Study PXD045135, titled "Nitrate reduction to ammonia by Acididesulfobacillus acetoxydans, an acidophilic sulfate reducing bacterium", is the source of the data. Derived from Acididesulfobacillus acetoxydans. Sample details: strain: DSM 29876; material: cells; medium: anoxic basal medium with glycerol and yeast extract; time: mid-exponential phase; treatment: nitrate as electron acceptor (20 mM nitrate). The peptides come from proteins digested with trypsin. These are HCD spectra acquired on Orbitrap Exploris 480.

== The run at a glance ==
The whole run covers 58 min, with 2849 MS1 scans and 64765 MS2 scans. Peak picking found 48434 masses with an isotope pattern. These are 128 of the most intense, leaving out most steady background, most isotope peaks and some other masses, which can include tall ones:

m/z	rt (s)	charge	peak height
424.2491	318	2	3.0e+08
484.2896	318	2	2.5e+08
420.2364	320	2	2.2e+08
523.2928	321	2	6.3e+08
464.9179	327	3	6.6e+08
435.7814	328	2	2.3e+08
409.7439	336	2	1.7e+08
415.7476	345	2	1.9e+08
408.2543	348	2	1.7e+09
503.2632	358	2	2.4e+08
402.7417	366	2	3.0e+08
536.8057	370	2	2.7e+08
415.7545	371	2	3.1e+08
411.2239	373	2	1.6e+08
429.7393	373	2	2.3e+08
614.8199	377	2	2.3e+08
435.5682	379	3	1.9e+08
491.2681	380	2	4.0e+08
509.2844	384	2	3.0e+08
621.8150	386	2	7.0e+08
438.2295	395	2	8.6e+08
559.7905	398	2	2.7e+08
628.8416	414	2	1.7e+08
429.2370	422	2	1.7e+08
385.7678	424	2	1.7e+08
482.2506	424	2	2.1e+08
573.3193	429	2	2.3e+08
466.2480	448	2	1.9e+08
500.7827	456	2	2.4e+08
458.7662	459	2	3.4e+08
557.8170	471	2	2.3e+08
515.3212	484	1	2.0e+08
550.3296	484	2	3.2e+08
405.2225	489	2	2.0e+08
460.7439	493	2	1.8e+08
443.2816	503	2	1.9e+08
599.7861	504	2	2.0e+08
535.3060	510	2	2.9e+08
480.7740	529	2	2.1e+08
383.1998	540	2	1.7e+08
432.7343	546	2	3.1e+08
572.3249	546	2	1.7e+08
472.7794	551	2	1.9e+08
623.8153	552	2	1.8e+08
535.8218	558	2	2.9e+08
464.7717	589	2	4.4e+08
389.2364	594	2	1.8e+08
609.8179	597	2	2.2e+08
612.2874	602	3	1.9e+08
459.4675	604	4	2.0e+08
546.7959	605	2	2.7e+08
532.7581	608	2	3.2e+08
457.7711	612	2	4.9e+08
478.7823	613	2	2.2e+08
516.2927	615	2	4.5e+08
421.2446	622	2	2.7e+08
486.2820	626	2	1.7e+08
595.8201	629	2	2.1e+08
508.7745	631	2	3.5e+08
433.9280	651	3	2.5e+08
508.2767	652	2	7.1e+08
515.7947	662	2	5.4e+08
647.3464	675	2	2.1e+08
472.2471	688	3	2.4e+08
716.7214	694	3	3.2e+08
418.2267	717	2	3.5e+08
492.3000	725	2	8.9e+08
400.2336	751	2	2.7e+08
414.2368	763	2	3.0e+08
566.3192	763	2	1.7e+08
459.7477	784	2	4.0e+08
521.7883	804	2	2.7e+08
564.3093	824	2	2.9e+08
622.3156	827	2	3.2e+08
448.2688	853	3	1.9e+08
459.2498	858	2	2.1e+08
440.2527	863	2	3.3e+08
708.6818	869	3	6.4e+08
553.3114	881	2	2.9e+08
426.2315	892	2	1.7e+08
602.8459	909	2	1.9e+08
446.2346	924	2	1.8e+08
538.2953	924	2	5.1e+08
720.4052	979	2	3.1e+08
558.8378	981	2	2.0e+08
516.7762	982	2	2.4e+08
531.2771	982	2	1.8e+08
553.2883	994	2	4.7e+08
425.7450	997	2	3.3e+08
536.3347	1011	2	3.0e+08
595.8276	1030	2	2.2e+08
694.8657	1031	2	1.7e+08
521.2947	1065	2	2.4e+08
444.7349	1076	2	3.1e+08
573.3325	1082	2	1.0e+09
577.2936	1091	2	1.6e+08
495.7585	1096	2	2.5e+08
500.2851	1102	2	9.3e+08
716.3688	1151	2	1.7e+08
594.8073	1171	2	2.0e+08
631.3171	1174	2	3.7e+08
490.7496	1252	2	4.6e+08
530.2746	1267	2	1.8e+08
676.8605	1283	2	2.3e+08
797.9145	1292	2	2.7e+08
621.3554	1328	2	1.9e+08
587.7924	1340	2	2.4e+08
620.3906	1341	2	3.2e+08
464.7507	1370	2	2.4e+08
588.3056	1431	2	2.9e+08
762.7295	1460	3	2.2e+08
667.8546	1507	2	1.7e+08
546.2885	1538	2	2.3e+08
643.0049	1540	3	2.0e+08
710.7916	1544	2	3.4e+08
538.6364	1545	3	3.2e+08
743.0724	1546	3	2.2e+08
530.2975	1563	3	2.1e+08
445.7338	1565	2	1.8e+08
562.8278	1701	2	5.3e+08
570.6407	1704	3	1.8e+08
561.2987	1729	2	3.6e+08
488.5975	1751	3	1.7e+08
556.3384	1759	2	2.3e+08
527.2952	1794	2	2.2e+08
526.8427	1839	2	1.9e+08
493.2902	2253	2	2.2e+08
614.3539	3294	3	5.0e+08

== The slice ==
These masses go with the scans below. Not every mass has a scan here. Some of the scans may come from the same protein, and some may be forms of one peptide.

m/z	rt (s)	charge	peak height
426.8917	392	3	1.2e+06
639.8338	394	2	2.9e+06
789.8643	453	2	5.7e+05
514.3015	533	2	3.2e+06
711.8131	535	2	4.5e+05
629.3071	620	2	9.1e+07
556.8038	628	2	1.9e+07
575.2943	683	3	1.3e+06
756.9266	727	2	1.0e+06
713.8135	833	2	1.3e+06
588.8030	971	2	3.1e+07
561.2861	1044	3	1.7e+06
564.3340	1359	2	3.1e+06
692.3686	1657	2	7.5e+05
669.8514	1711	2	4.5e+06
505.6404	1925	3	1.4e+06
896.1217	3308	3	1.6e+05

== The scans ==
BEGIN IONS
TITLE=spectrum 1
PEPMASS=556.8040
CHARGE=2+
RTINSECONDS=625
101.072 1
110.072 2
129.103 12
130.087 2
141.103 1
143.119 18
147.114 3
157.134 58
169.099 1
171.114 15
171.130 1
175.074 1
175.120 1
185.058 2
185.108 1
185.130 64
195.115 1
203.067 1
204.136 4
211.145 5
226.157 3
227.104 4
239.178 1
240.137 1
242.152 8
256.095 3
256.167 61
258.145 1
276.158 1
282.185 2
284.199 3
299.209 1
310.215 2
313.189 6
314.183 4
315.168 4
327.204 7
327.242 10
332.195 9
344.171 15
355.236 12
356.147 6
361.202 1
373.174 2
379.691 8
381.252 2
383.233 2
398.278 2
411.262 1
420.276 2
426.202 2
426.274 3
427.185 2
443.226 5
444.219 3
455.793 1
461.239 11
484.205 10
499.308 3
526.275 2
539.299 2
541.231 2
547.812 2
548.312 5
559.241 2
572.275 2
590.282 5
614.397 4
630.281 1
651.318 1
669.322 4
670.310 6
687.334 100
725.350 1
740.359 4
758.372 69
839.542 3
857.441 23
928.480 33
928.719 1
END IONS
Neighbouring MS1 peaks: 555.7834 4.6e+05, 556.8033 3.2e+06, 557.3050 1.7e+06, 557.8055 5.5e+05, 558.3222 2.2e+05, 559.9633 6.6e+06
Assignment: ALAVAPEEQGK
Confidence: 99%
From: GCN5-related N-acetyltransferase = DSM 18033 (DEACI_0344, A0A8S0W9B5)
Peaks accounted for: Imm-Q at 101.072; y(1)-H2O at 129.103; y(1)-NH3 at 130.087; int(AP-CO) at 141.103; int(AV-CO) at 143.119; y(1) at 147.114; a(2) at 157.134; int(AP) at 169.099; int(AV) at 171.114; b(2) at 185.130; y(2) at 204.136; int(PE) at 227.104; int(AVA) at 242.152; b(3) at 256.167; int(LAV) at 284.199; y(3)-H2O at 314.183; y(3)-NH3 at 315.168; a(4) at 327.242; y(3) at 332.195; y(6)++ at 344.171; b(4) at 355.236; int(PEE) at 356.147; y(7)++ at 379.691; a(5) at 398.278; b(5) at 426.274; int(APEE) at 427.185; y(4)-H2O at 443.226; y(4) at 461.239; int(PEEQ) at 484.205; int(PEEQG) at 541.231; y(5)-H2O at 572.275; y(5) at 590.282; y(6)-H2O at 669.322; y(6)-NH3 at 670.310; y(6) at 687.334; y(7)-H2O at 740.359; y(7) at 758.372; y(8) at 857.441; y(9) at 928.480

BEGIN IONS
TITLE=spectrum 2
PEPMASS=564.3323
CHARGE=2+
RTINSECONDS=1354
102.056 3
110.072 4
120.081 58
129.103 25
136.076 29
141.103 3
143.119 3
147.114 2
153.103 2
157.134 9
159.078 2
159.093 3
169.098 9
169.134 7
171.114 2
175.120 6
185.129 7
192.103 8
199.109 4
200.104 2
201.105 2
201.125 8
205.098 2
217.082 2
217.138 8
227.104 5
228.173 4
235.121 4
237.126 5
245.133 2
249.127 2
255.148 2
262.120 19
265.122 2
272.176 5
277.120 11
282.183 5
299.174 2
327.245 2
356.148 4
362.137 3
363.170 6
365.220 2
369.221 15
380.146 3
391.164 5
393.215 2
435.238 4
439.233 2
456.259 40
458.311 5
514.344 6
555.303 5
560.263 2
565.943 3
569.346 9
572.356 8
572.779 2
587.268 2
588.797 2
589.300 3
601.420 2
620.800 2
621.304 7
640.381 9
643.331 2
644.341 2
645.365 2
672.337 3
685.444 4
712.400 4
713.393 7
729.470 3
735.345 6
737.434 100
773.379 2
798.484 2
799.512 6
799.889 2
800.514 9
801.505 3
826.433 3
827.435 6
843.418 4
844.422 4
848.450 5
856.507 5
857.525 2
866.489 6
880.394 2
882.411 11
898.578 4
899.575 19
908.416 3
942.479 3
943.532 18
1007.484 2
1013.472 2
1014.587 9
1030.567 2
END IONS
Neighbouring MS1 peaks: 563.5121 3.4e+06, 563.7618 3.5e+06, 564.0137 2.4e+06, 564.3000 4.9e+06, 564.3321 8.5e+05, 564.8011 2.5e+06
Assignment: IASGNINGLLR
Confidence: 90%
From: Uncharacterized protein (DEACI_0020, A0A8S0XD43)
Peaks accounted for: a(2) at 157.134; y(1) at 175.120; b(2) at 185.129; y(4) at 458.311; y(5) at 572.356; y(6) at 685.444; y(8) at 856.507; y(9) at 943.532; y(10) at 1014.587
Probably mixed in: GGFEPALPSPR, charge 2, m/z 564.30; its peaks: b(3) at 262.120; y(2) at 272.176; b(4) at 391.164; y(4) at 456.259; y(5) at 569.346; y(6) at 640.381; b(7) at 672.337; y(7) at 737.434

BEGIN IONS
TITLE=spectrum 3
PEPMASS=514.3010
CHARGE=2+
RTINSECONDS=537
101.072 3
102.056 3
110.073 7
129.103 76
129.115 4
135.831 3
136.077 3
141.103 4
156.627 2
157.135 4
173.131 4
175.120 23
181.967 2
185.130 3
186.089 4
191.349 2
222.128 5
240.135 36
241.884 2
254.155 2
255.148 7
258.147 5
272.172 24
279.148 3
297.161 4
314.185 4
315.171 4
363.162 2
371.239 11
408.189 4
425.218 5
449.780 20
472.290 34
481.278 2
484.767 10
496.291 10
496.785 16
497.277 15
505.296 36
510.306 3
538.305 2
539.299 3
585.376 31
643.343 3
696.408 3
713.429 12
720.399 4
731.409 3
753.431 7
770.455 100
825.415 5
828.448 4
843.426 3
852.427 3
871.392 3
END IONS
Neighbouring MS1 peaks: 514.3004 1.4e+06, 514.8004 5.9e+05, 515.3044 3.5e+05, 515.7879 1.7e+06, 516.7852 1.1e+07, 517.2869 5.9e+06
Assignment: EKGQLTVPR
Confidence: 99%
From: Probable transcriptional regulatory protein DEACI_2344 (DEACI_2344, A0A8S0XXE8)
Peaks accounted for: Imm-Q at 101.072; a(1) at 102.056; Imm-R at 129.115; y(1) at 175.120; int(GQ) at 186.089; b(2)-H2O at 240.135; y(2)-NH3 at 255.148; b(2) at 258.147; y(2) at 272.172; b(3)-H2O at 297.161; int(KGQ) at 314.185; b(3) at 315.171; y(3) at 371.239; b(4)-H2O at 425.218; y(8)++ at 449.780; y(4) at 472.290; prec-H2O++ at 505.296; b(5)-H2O at 538.305; y(5) at 585.376; y(6)-NH3 at 696.408; y(6) at 713.429; y(7)-NH3 at 753.431; y(7) at 770.455

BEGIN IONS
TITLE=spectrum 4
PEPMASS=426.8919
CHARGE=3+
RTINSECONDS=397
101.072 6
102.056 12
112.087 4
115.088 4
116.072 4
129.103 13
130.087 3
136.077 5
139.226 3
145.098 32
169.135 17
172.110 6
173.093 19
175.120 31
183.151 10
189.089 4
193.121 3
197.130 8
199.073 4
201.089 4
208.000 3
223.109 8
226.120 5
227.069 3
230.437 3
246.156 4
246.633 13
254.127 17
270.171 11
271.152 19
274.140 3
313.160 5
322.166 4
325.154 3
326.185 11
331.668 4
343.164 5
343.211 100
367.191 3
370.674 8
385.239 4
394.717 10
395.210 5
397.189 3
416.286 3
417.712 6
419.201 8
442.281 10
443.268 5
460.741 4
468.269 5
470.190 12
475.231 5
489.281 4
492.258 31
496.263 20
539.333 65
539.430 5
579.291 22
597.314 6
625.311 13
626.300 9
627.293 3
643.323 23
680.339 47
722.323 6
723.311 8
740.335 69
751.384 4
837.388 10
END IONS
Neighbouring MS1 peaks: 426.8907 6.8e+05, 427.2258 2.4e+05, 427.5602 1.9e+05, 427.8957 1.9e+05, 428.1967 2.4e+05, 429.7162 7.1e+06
Assignment: NRPQEDPVPAR
Confidence: 99%
From: AMP-dependent synthetase/ligase (DEACI_2642, A0A8S0W8Q8)
Peaks accounted for: Imm-Q at 101.072; Imm-E at 102.056; Imm-R-NH3 at 112.087; b(2)++ at 136.077; int(PV-CO) at 169.135; y(3)++ at 172.110; y(1) at 175.120; int(PV) at 197.130; int(PQ) at 226.120; y(2) at 246.156; b(2)-NH3 at 254.127; y(5)++ at 270.171; b(2) at 271.152; b(5)++ at 313.160; y(3)-NH3 at 326.185; y(3) at 343.211; b(6)++ at 370.674; b(7)++ at 419.201; y(4) at 442.281; a(4) at 468.269; int(PQED) at 470.190; b(4) at 496.263; y(5) at 539.333; a(5) at 597.314; b(5) at 625.311; b(6)-H2O at 722.323; b(6)-NH3 at 723.311; b(6) at 740.335; b(7) at 837.388

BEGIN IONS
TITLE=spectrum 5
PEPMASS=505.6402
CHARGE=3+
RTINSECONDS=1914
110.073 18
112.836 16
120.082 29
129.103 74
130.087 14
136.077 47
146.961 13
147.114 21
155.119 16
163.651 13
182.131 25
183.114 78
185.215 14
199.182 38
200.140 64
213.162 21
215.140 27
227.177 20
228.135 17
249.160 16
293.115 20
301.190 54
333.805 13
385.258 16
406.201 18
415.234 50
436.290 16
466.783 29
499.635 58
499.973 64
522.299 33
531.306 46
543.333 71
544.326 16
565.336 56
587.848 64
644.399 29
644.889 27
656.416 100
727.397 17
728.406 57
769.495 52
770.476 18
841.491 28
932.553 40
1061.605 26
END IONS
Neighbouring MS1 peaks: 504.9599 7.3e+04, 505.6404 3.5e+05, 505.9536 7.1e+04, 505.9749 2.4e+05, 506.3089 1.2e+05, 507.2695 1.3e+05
Assignment: QVLLEYLLKNPGK
Confidence: 99%
From: ABC-type sugar transport system, periplasmic component (DEACI_0325, A0A8S0W1Q1)
Peaks accounted for: y(1)-H2O at 129.103; y(1)-NH3 at 130.087; Imm-Y at 136.077; y(1) at 147.114; int(LL-CO) at 199.182; a(2) at 200.140; int(VL) at 213.162; int(LL) at 227.177; b(2) at 228.135; int(EY) at 293.115; y(3) at 301.190; y(7)++ at 385.258; int(LEY) at 406.201; y(4) at 415.234; b(4)-H2O at 436.290; y(8)++ at 466.783; prec-H2O+++ at 499.635; prec-NH3+++ at 499.973; y(9)-H2O++ at 522.299; y(9)++ at 531.306; y(5) at 543.333; b(5)-H2O at 565.336; y(10)++ at 587.848; y(11)++ at 644.399; y(6) at 656.416; b(6)-H2O at 728.406; y(7) at 769.495; b(7)-H2O at 841.491; y(8) at 932.553; y(9) at 1061.605

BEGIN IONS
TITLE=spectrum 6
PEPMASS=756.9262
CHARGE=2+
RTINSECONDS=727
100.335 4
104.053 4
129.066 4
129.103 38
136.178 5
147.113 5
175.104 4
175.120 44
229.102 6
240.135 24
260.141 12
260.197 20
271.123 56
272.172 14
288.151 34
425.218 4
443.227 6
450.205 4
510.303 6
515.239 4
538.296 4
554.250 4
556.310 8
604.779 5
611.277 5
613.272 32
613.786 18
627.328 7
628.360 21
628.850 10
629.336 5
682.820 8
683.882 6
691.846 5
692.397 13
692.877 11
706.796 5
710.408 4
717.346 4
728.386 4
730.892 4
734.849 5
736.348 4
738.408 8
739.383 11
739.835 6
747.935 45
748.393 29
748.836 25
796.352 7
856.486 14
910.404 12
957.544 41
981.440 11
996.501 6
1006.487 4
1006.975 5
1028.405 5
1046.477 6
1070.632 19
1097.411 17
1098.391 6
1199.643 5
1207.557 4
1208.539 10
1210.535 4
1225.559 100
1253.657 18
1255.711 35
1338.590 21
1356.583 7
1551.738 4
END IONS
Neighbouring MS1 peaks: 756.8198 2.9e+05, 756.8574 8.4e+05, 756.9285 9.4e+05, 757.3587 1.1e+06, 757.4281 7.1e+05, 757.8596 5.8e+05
Relative to scan 3, this peptide measures about 485.25 Da heavier. Shifted by that mass, divided by the ion's charge: scan 3's y(3) to 856.486 (y(7) here), y(4) to 957.544 (y(8) here), y(5) to 1070.632 (y(9) here), y(7) to 1255.711 (y(11) here), y(8)++ to 692.397 (y(12)++ here).
Assignment: EKGQLTVPREDLK
Confidence: 99%
From: Probable transcriptional regulatory protein DEACI_2344 (DEACI_2344, A0A8S0XXE8)
Peaks accounted for: y(1)-H2O at 129.103; y(1) at 147.113; b(2)-H2O at 240.135; y(2) at 260.197; b(4)-H2O at 425.218; b(4) at 443.227; b(5)-H2O at 538.296; b(5) at 556.310; b(11)++ at 627.328; y(11)++ at 628.360; b(12)++ at 683.882; y(12)++ at 692.397; b(7)-H2O at 738.408; y(7) at 856.486; y(8) at 957.544; y(9) at 1070.632; b(11) at 1253.657; y(11) at 1255.711
Probably mixed in: MRPFANGQGSYER, charge 2, m/z 756.86; its peaks: y(1) at 175.120; b(2) at 288.151; y(5) at 611.277; y(8) at 910.404; y(9) at 981.440; y(11) at 1225.559; b(12) at 1338.590

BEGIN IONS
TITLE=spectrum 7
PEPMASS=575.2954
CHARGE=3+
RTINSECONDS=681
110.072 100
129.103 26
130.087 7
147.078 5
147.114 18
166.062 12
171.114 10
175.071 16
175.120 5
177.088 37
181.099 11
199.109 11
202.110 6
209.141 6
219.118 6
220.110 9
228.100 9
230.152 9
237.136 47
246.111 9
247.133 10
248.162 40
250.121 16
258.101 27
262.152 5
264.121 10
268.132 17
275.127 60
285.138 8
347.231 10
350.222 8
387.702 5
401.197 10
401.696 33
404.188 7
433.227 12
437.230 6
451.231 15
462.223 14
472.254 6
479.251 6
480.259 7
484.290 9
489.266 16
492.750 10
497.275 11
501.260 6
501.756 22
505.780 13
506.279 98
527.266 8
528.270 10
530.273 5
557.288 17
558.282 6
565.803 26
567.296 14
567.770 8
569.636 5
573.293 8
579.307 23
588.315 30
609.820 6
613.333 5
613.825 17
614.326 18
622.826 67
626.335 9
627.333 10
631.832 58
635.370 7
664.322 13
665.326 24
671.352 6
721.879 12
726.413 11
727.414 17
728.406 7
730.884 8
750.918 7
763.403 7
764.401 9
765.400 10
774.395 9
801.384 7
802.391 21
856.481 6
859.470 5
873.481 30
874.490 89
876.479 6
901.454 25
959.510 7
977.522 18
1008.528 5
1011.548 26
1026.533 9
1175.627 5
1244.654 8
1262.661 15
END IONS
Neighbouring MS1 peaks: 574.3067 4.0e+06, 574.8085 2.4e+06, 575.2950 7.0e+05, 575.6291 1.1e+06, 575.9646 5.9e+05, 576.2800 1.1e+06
Assignment: VHLERPSASPTSPTSSA
Confidence: 99%
From: Cell wall-active antibiotics response 4TMS YvqF (DEACI_2566, A0A8S0XC60)
Peaks accounted for: Imm-H at 110.072; y(2) at 177.088; a(2) at 209.141; b(2) at 237.136; y(3)-H2O at 246.111; y(3) at 264.121; b(3) at 350.222; b(8)-NH3++ at 437.230; y(5) at 462.223; b(9)-H2O++ at 480.259; b(9)++ at 489.266; b(11)-H2O++ at 579.307; b(11)++ at 588.315; b(12)-H2O++ at 622.826; b(12)++ at 631.832; b(5) at 635.370; b(13)-H2O++ at 671.352; b(14)-H2O++ at 721.879; b(14)++ at 730.884; b(15)-H2O++ at 765.400; b(15)++ at 774.395; b(9)-H2O at 959.510; b(9) at 977.522; b(11) at 1175.627; b(12)-H2O at 1244.654; b(12) at 1262.661

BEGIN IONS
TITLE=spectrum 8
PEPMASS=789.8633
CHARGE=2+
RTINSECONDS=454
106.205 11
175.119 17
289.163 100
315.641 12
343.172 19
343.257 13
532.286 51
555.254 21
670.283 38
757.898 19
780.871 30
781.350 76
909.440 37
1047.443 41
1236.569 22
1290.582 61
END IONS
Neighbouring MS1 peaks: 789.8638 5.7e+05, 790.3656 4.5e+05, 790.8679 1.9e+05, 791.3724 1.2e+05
Assignment: RGEPDDYVDKDNR
Confidence: 99%
From: AMP-dependent synthetase/ligase (DEACI_2642, A0A8S0W8Q8)
Peaks accounted for: y(1) at 175.119; y(2) at 289.163; b(3) at 343.172; y(4) at 532.286; b(5) at 555.254; b(6) at 670.283; prec-NH3++ at 781.350; y(7) at 909.440; b(9) at 1047.443; y(10) at 1236.569; b(11) at 1290.582

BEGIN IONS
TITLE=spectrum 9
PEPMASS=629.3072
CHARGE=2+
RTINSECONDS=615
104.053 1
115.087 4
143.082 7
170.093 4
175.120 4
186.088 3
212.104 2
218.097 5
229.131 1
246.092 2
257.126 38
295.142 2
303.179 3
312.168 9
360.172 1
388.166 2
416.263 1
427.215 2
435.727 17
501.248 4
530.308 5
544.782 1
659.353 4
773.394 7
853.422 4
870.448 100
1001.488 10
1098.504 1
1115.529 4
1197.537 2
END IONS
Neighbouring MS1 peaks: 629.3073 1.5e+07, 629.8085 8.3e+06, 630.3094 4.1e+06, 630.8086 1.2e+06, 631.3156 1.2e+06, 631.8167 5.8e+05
Assignment: AANMPNENIQR
Confidence: 99%
From: Probable transcriptional regulatory protein DEACI_2344 (DEACI_2344, A0A8S0XXE8)
Peaks accounted for: Imm-M at 104.053; a(2) at 115.087; b(2) at 143.082; y(1) at 175.120; int(AN) at 186.088; int(PN) at 212.104; int(NM-CO) at 218.097; a(3) at 229.131; int(NM) at 246.092; b(3) at 257.126; y(2) at 303.179; a(4) at 360.172; b(4) at 388.166; y(3) at 416.263; y(7)-NH3++ at 427.215; y(7)++ at 435.727; y(8)++ at 501.248; y(4) at 530.308; y(5) at 659.353; y(6) at 773.394; y(7)-NH3 at 853.422; y(7) at 870.448; y(8) at 1001.488; y(9)-NH3 at 1098.504; y(9) at 1115.529

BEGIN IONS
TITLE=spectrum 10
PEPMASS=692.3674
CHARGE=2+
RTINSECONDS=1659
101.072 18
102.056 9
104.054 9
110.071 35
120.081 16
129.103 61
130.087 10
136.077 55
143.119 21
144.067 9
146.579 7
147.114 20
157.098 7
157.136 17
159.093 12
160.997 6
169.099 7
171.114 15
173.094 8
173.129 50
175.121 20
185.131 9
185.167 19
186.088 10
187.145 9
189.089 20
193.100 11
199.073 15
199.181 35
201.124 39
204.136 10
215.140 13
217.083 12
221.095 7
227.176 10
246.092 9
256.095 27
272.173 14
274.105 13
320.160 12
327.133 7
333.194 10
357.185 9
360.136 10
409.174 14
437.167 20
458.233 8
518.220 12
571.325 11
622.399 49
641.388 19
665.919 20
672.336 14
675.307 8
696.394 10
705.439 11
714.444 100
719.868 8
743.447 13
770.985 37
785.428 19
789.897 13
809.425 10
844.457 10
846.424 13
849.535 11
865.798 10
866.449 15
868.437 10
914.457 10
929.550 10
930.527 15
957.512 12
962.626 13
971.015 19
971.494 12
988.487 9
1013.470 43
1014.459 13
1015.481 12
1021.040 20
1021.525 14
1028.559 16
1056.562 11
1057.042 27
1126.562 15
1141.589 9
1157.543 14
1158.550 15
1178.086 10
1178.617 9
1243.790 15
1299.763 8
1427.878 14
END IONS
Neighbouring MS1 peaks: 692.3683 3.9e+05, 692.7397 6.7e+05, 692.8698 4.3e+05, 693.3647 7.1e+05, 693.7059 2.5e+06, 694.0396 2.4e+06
Assignment: IIENELYSFGAK
Confidence: 70%
From: Uncharacterized protein (DEACI_0020, A0A8S0XD43), if the peptide is right
Peaks accounted for: Imm-E at 102.056; Imm-F at 120.081; y(1)-H2O at 129.103; y(1)-NH3 at 130.087; Imm-Y at 136.077; y(1) at 147.114; a(2) at 199.181; y(2)-NH3 at 201.124; b(2) at 227.176; y(6) at 672.336; y(7) at 785.428; y(8) at 914.457; y(10) at 1157.543; y(10) iso1 at 1158.550
Probably mixed in: DTGYVLPSPALLHQPIKVK, charge 3, m/z 692.74; its peaks: b(2) at 217.083; b(3) at 274.105; b(4) at 437.167; y(7) at 849.535; y(11) at 1243.790; y(13) at 1427.878

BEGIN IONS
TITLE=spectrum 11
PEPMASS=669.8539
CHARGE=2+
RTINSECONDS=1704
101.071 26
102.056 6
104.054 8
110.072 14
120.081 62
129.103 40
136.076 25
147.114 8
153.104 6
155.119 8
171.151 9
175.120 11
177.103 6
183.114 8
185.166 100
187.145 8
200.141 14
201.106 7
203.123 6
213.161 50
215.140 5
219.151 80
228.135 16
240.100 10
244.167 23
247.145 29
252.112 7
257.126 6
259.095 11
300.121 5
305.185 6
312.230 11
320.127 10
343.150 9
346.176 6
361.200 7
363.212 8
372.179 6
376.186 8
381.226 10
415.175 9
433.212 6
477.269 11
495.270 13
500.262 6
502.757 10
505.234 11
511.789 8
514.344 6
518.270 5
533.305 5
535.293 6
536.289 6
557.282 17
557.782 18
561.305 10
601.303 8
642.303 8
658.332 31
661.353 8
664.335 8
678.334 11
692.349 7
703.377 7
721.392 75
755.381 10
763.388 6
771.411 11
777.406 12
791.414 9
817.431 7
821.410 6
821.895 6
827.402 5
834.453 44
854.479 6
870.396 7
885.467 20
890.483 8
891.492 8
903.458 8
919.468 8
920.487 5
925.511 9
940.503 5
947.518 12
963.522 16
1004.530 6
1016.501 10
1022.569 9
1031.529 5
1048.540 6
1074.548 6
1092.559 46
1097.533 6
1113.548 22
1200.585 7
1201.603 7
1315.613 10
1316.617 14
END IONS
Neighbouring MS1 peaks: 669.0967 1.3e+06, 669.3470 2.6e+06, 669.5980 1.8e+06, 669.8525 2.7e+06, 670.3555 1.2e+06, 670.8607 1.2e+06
Assignment: FVEELPFTATGK
Confidence: 99%
From: AMP-dependent synthetase/ligase (DEACI_2642, A0A8S0W8Q8)
Peaks accounted for: Imm-E at 102.056; Imm-F at 120.081; y(1)-H2O at 129.103; y(1) at 147.114; a(2) at 219.151; b(2) at 247.145; y(3) at 305.185; int(PFT) at 346.176; y(7)++ at 361.200; int(EEL) at 372.179; b(3) at 376.186; y(5) at 477.269; b(4) at 505.234; prec-NH3++ at 661.353; y(7)-H2O at 703.377; y(7) at 721.392; y(9) at 963.522; b(9)-H2O at 1016.501; y(10)-H2O at 1074.548; y(10) at 1092.559
Probably mixed in: IVVMKDGFIQQVDSPMNLYNHPK, charge 4, m/z 669.10; its peaks: b(2) at 213.161; y(2) at 244.167; b(3) at 312.230; y(3) at 381.226; y(4) at 495.270; y(5) at 658.332; y(7) at 885.467; b(8) at 890.483; y(10) at 1200.585; y(11) at 1315.613

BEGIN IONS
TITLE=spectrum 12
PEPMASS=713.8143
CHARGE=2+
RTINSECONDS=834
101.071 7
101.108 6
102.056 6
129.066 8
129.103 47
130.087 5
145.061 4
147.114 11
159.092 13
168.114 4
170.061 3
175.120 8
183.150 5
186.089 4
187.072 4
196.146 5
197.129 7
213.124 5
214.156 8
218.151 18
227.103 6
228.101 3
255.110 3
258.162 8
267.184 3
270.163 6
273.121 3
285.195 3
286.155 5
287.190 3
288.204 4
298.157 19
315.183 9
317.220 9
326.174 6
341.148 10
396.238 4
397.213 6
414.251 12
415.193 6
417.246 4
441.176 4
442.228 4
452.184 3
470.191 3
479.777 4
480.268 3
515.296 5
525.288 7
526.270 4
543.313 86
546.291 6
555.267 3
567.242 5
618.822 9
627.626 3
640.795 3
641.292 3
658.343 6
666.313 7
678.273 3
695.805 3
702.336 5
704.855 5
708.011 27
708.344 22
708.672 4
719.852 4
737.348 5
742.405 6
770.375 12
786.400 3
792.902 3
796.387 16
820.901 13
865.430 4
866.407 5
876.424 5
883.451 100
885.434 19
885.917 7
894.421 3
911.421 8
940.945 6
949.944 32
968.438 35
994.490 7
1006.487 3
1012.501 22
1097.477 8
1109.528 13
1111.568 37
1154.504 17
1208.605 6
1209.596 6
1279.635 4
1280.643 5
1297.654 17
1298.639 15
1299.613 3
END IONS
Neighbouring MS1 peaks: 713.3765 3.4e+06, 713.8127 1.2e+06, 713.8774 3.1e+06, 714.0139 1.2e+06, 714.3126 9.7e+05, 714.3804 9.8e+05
Assignment: GAGSGEGDSYEELR
Confidence: 90%
From: Probable transcriptional regulatory protein DEACI_2344 (DEACI_2344, A0A8S0XXE8)
Peaks accounted for: a(2) at 101.071; Imm-E at 102.056; b(2) at 129.066; y(1) at 175.120; b(3) at 186.089; b(4)-H2O at 255.110; b(4) at 273.121; y(2) at 288.204; y(3) at 417.246; b(6)-H2O at 441.176; y(4) at 546.291; y(6) at 796.387; y(7) at 911.421; y(8) at 968.438; y(9) at 1097.477; y(10) at 1154.504
Probably mixed in: KWVEPQDPEVAK, charge 2, m/z 713.38; its peaks: y(1) at 147.114; y(2) at 218.151; b(2) at 315.183; y(3) at 317.220; b(3) at 414.251; y(5) at 543.313; y(6) at 658.343; y(7) at 786.400; y(8) at 883.451; y(9) at 1012.501; b(9) at 1109.528; y(10) at 1111.568; b(10) at 1208.605; b(11) at 1279.635; y(11) at 1297.654

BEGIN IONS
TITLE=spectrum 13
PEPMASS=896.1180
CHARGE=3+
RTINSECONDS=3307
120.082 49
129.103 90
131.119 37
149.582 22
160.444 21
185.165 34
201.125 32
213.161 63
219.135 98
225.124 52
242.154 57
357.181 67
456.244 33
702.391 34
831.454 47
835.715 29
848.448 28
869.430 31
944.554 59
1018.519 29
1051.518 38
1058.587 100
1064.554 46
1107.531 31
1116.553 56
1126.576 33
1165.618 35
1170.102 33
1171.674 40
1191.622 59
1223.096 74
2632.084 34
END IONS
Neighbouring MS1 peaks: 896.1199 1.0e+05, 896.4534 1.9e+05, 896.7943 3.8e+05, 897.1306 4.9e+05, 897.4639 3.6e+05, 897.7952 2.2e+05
Assignment: LQDVEDMLSLINHFAEEGLM[+15.9949]LPR
Confidence: 90%
From: GCN5-related N-acetyltransferase = DSM 18033 (DEACI_0344, A0A8S0W9B5)
Peaks accounted for: Imm-F at 120.082; b(2)-NH3 at 225.124; b(2) at 242.154; b(3) at 357.181; b(4) at 456.244; y(6) at 702.391; y(7) at 831.454; y(18)++ at 1051.518; y(19)-NH3++ at 1107.531; y(21)++ at 1223.096

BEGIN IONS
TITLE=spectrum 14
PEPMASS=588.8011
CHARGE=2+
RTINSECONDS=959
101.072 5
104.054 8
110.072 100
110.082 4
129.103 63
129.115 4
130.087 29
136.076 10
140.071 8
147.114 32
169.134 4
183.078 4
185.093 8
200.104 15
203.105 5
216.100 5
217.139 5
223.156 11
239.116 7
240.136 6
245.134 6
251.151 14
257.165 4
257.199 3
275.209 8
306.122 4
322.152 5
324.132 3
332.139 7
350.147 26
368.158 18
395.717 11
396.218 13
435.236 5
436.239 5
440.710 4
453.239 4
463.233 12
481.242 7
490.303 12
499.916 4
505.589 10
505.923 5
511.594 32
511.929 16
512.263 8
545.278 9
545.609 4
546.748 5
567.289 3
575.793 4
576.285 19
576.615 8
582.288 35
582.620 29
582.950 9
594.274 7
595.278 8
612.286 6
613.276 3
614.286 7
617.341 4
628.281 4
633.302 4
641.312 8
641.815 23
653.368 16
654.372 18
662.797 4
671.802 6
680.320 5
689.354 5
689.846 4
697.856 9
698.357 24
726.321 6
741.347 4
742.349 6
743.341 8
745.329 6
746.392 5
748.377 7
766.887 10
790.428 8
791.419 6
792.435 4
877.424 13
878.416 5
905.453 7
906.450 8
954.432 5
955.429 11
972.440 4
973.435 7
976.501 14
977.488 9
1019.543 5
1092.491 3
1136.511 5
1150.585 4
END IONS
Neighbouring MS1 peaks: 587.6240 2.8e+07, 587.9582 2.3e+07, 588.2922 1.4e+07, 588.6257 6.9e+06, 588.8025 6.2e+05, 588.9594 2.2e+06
Assignment: AQVEMNLGSAR isolated at M+1
Confidence: 60%
From: Cell wall-active antibiotics response 4TMS YvqF (DEACI_2566, A0A8S0XC60), if the peptide is right
Peaks accounted for: Imm-Q at 101.072; Imm-M at 104.054; Imm-R at 129.115; b(2)-NH3 at 183.078; b(2) at 200.104; y(6) at 617.341; y(7) at 748.377; y(8) at 877.424; y(9) at 976.501

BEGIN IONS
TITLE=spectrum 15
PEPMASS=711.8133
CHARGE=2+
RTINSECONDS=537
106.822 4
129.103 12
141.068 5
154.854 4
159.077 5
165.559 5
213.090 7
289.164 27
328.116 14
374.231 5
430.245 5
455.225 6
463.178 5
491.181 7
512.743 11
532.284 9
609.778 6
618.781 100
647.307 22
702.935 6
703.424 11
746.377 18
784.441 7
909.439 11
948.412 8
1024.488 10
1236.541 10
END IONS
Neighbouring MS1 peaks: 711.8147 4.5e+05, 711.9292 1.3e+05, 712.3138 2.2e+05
Against scan 8, this peptide measures about 156.10 Da lighter. Shared peaks include that scan's y(2), y(4) and y(7).
Assignment: GEPDDYVDKDNR
Confidence: 99%
From: AMP-dependent synthetase/ligase (DEACI_2642, A0A8S0W8Q8)
Peaks accounted for: a(2) at 159.077; y(2) at 289.164; int(PDD) at 328.116; y(7)++ at 455.225; y(8)++ at 512.743; y(4) at 532.284; y(10)-H2O++ at 609.778; y(10)++ at 618.781; y(5) at 647.307; y(6) at 746.377; y(7) at 909.439; y(8) at 1024.488; y(10) at 1236.541

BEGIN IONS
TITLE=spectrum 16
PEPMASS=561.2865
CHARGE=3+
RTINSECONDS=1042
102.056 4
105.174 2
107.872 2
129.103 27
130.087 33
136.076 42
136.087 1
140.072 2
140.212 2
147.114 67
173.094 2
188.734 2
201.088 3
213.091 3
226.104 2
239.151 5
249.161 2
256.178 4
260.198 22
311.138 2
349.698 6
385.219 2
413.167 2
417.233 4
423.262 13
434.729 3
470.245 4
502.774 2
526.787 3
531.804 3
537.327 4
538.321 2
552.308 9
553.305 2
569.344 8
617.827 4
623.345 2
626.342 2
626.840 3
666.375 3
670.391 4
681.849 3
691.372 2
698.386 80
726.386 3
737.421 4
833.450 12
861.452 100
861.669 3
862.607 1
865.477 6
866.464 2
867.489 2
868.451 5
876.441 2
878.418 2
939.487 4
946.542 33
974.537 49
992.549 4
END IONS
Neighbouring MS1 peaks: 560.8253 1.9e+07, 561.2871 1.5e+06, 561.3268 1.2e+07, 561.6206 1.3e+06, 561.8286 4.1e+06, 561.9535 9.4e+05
Assignment: ETAEQALAMAEHKPR
Confidence: 90%
From: AMP-dependent synthetase/ligase (DEACI_2642, A0A8S0W8Q8)
Peaks accounted for: a(1) at 102.056; b(2)-H2O at 213.091; b(4)-H2O at 413.167; y(7)++ at 434.729; y(8)++ at 470.245; y(9)++ at 526.787; y(4) at 537.327; y(10)-H2O++ at 553.305; y(11)-NH3++ at 617.827; y(11)++ at 626.342; y(11)++ iso1 at 626.840; y(5) at 666.375; y(12)-H2O++ at 681.849; y(13)++ at 726.386; y(6) at 737.421; y(7) at 868.451; y(8) at 939.487
Probably mixed in: VRELAEYIK, charge 2, m/z 560.82; its peaks: y(1) at 147.114; b(2) at 256.178; y(2) at 260.198; b(3) at 385.219; y(3) at 423.262; y(4) at 552.308; b(5) at 569.344; y(5) at 623.345; b(6) at 698.386; b(7) at 861.452; b(8) at 974.537

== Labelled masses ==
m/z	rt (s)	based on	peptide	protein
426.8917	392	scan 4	NRPQEDPVPAR	AMP-dependent synthetase/ligase (A0A8S0W8Q8)
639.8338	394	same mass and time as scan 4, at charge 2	NRPQEDPVPAR	AMP-dependent synthetase/ligase (A0A8S0W8Q8)
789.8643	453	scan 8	RGEPDDYVDKDNR	AMP-dependent synthetase/ligase (A0A8S0W8Q8)
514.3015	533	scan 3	EKGQLTVPR	Probable transcriptional regulatory protein DEACI_2344 (A0A8S0XXE8)
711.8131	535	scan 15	GEPDDYVDKDNR	AMP-dependent synthetase/ligase (A0A8S0W8Q8)
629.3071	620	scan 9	AANMPNENIQR	Probable transcriptional regulatory protein DEACI_2344 (A0A8S0XXE8)
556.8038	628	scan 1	ALAVAPEEQGK	GCN5-related N-acetyltransferase = DSM 18033 (A0A8S0W9B5)
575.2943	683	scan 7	VHLERPSASPTSPTSSA	Cell wall-active antibiotics response 4TMS YvqF (A0A8S0XC60)
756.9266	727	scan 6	EKGQLTVPREDLK	Probable transcriptional regulatory protein DEACI_2344 (A0A8S0XXE8)
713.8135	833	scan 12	GAGSGEGDSYEELR	Probable transcriptional regulatory protein DEACI_2344 (A0A8S0XXE8)
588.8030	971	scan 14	AQVEMNLGSAR isolated at M+1 (uncertain)	Cell wall-active antibiotics response 4TMS YvqF (A0A8S0XC60), if the peptide is right
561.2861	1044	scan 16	ETAEQALAMAEHKPR	AMP-dependent synthetase/ligase (A0A8S0W8Q8)
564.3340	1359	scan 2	IASGNINGLLR	Uncharacterized protein (A0A8S0XD43)
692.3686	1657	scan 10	IIENELYSFGAK (uncertain)	Uncharacterized protein (A0A8S0XD43), if the peptide is right
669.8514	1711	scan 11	FVEELPFTATGK	AMP-dependent synthetase/ligase (A0A8S0W8Q8)
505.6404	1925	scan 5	QVLLEYLLKNPGK	ABC-type sugar transport system, periplasmic component (A0A8S0W1Q1)
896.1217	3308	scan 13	LQDVEDMLSLINHFAEEGLM[+15.9949]LPR	GCN5-related N-acetyltransferase = DSM 18033 (A0A8S0W9B5)

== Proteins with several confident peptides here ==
- Scans 1 and 13: 2 peptides of GCN5-related N-acetyltransferase = DSM 18033 (DEACI_0344, A0A8S0W9B5). These scans cover residues 8-30 and 69-79 of its 175 residues.
- Scans 3, 6, 9 and 12: 4 peptides of Probable transcriptional regulatory protein DEACI_2344 (DEACI_2344, A0A8S0XXE8). These scans cover residues 58-68, 73-86 and 136-148 of its 250 residues.
- Scans 4, 8, 11, 15 and 16: 5 peptides of AMP-dependent synthetase/ligase (DEACI_2642, A0A8S0W8Q8). These scans cover residues 132-146, 172-182, 377-389 and 522-533 of its 555 residues.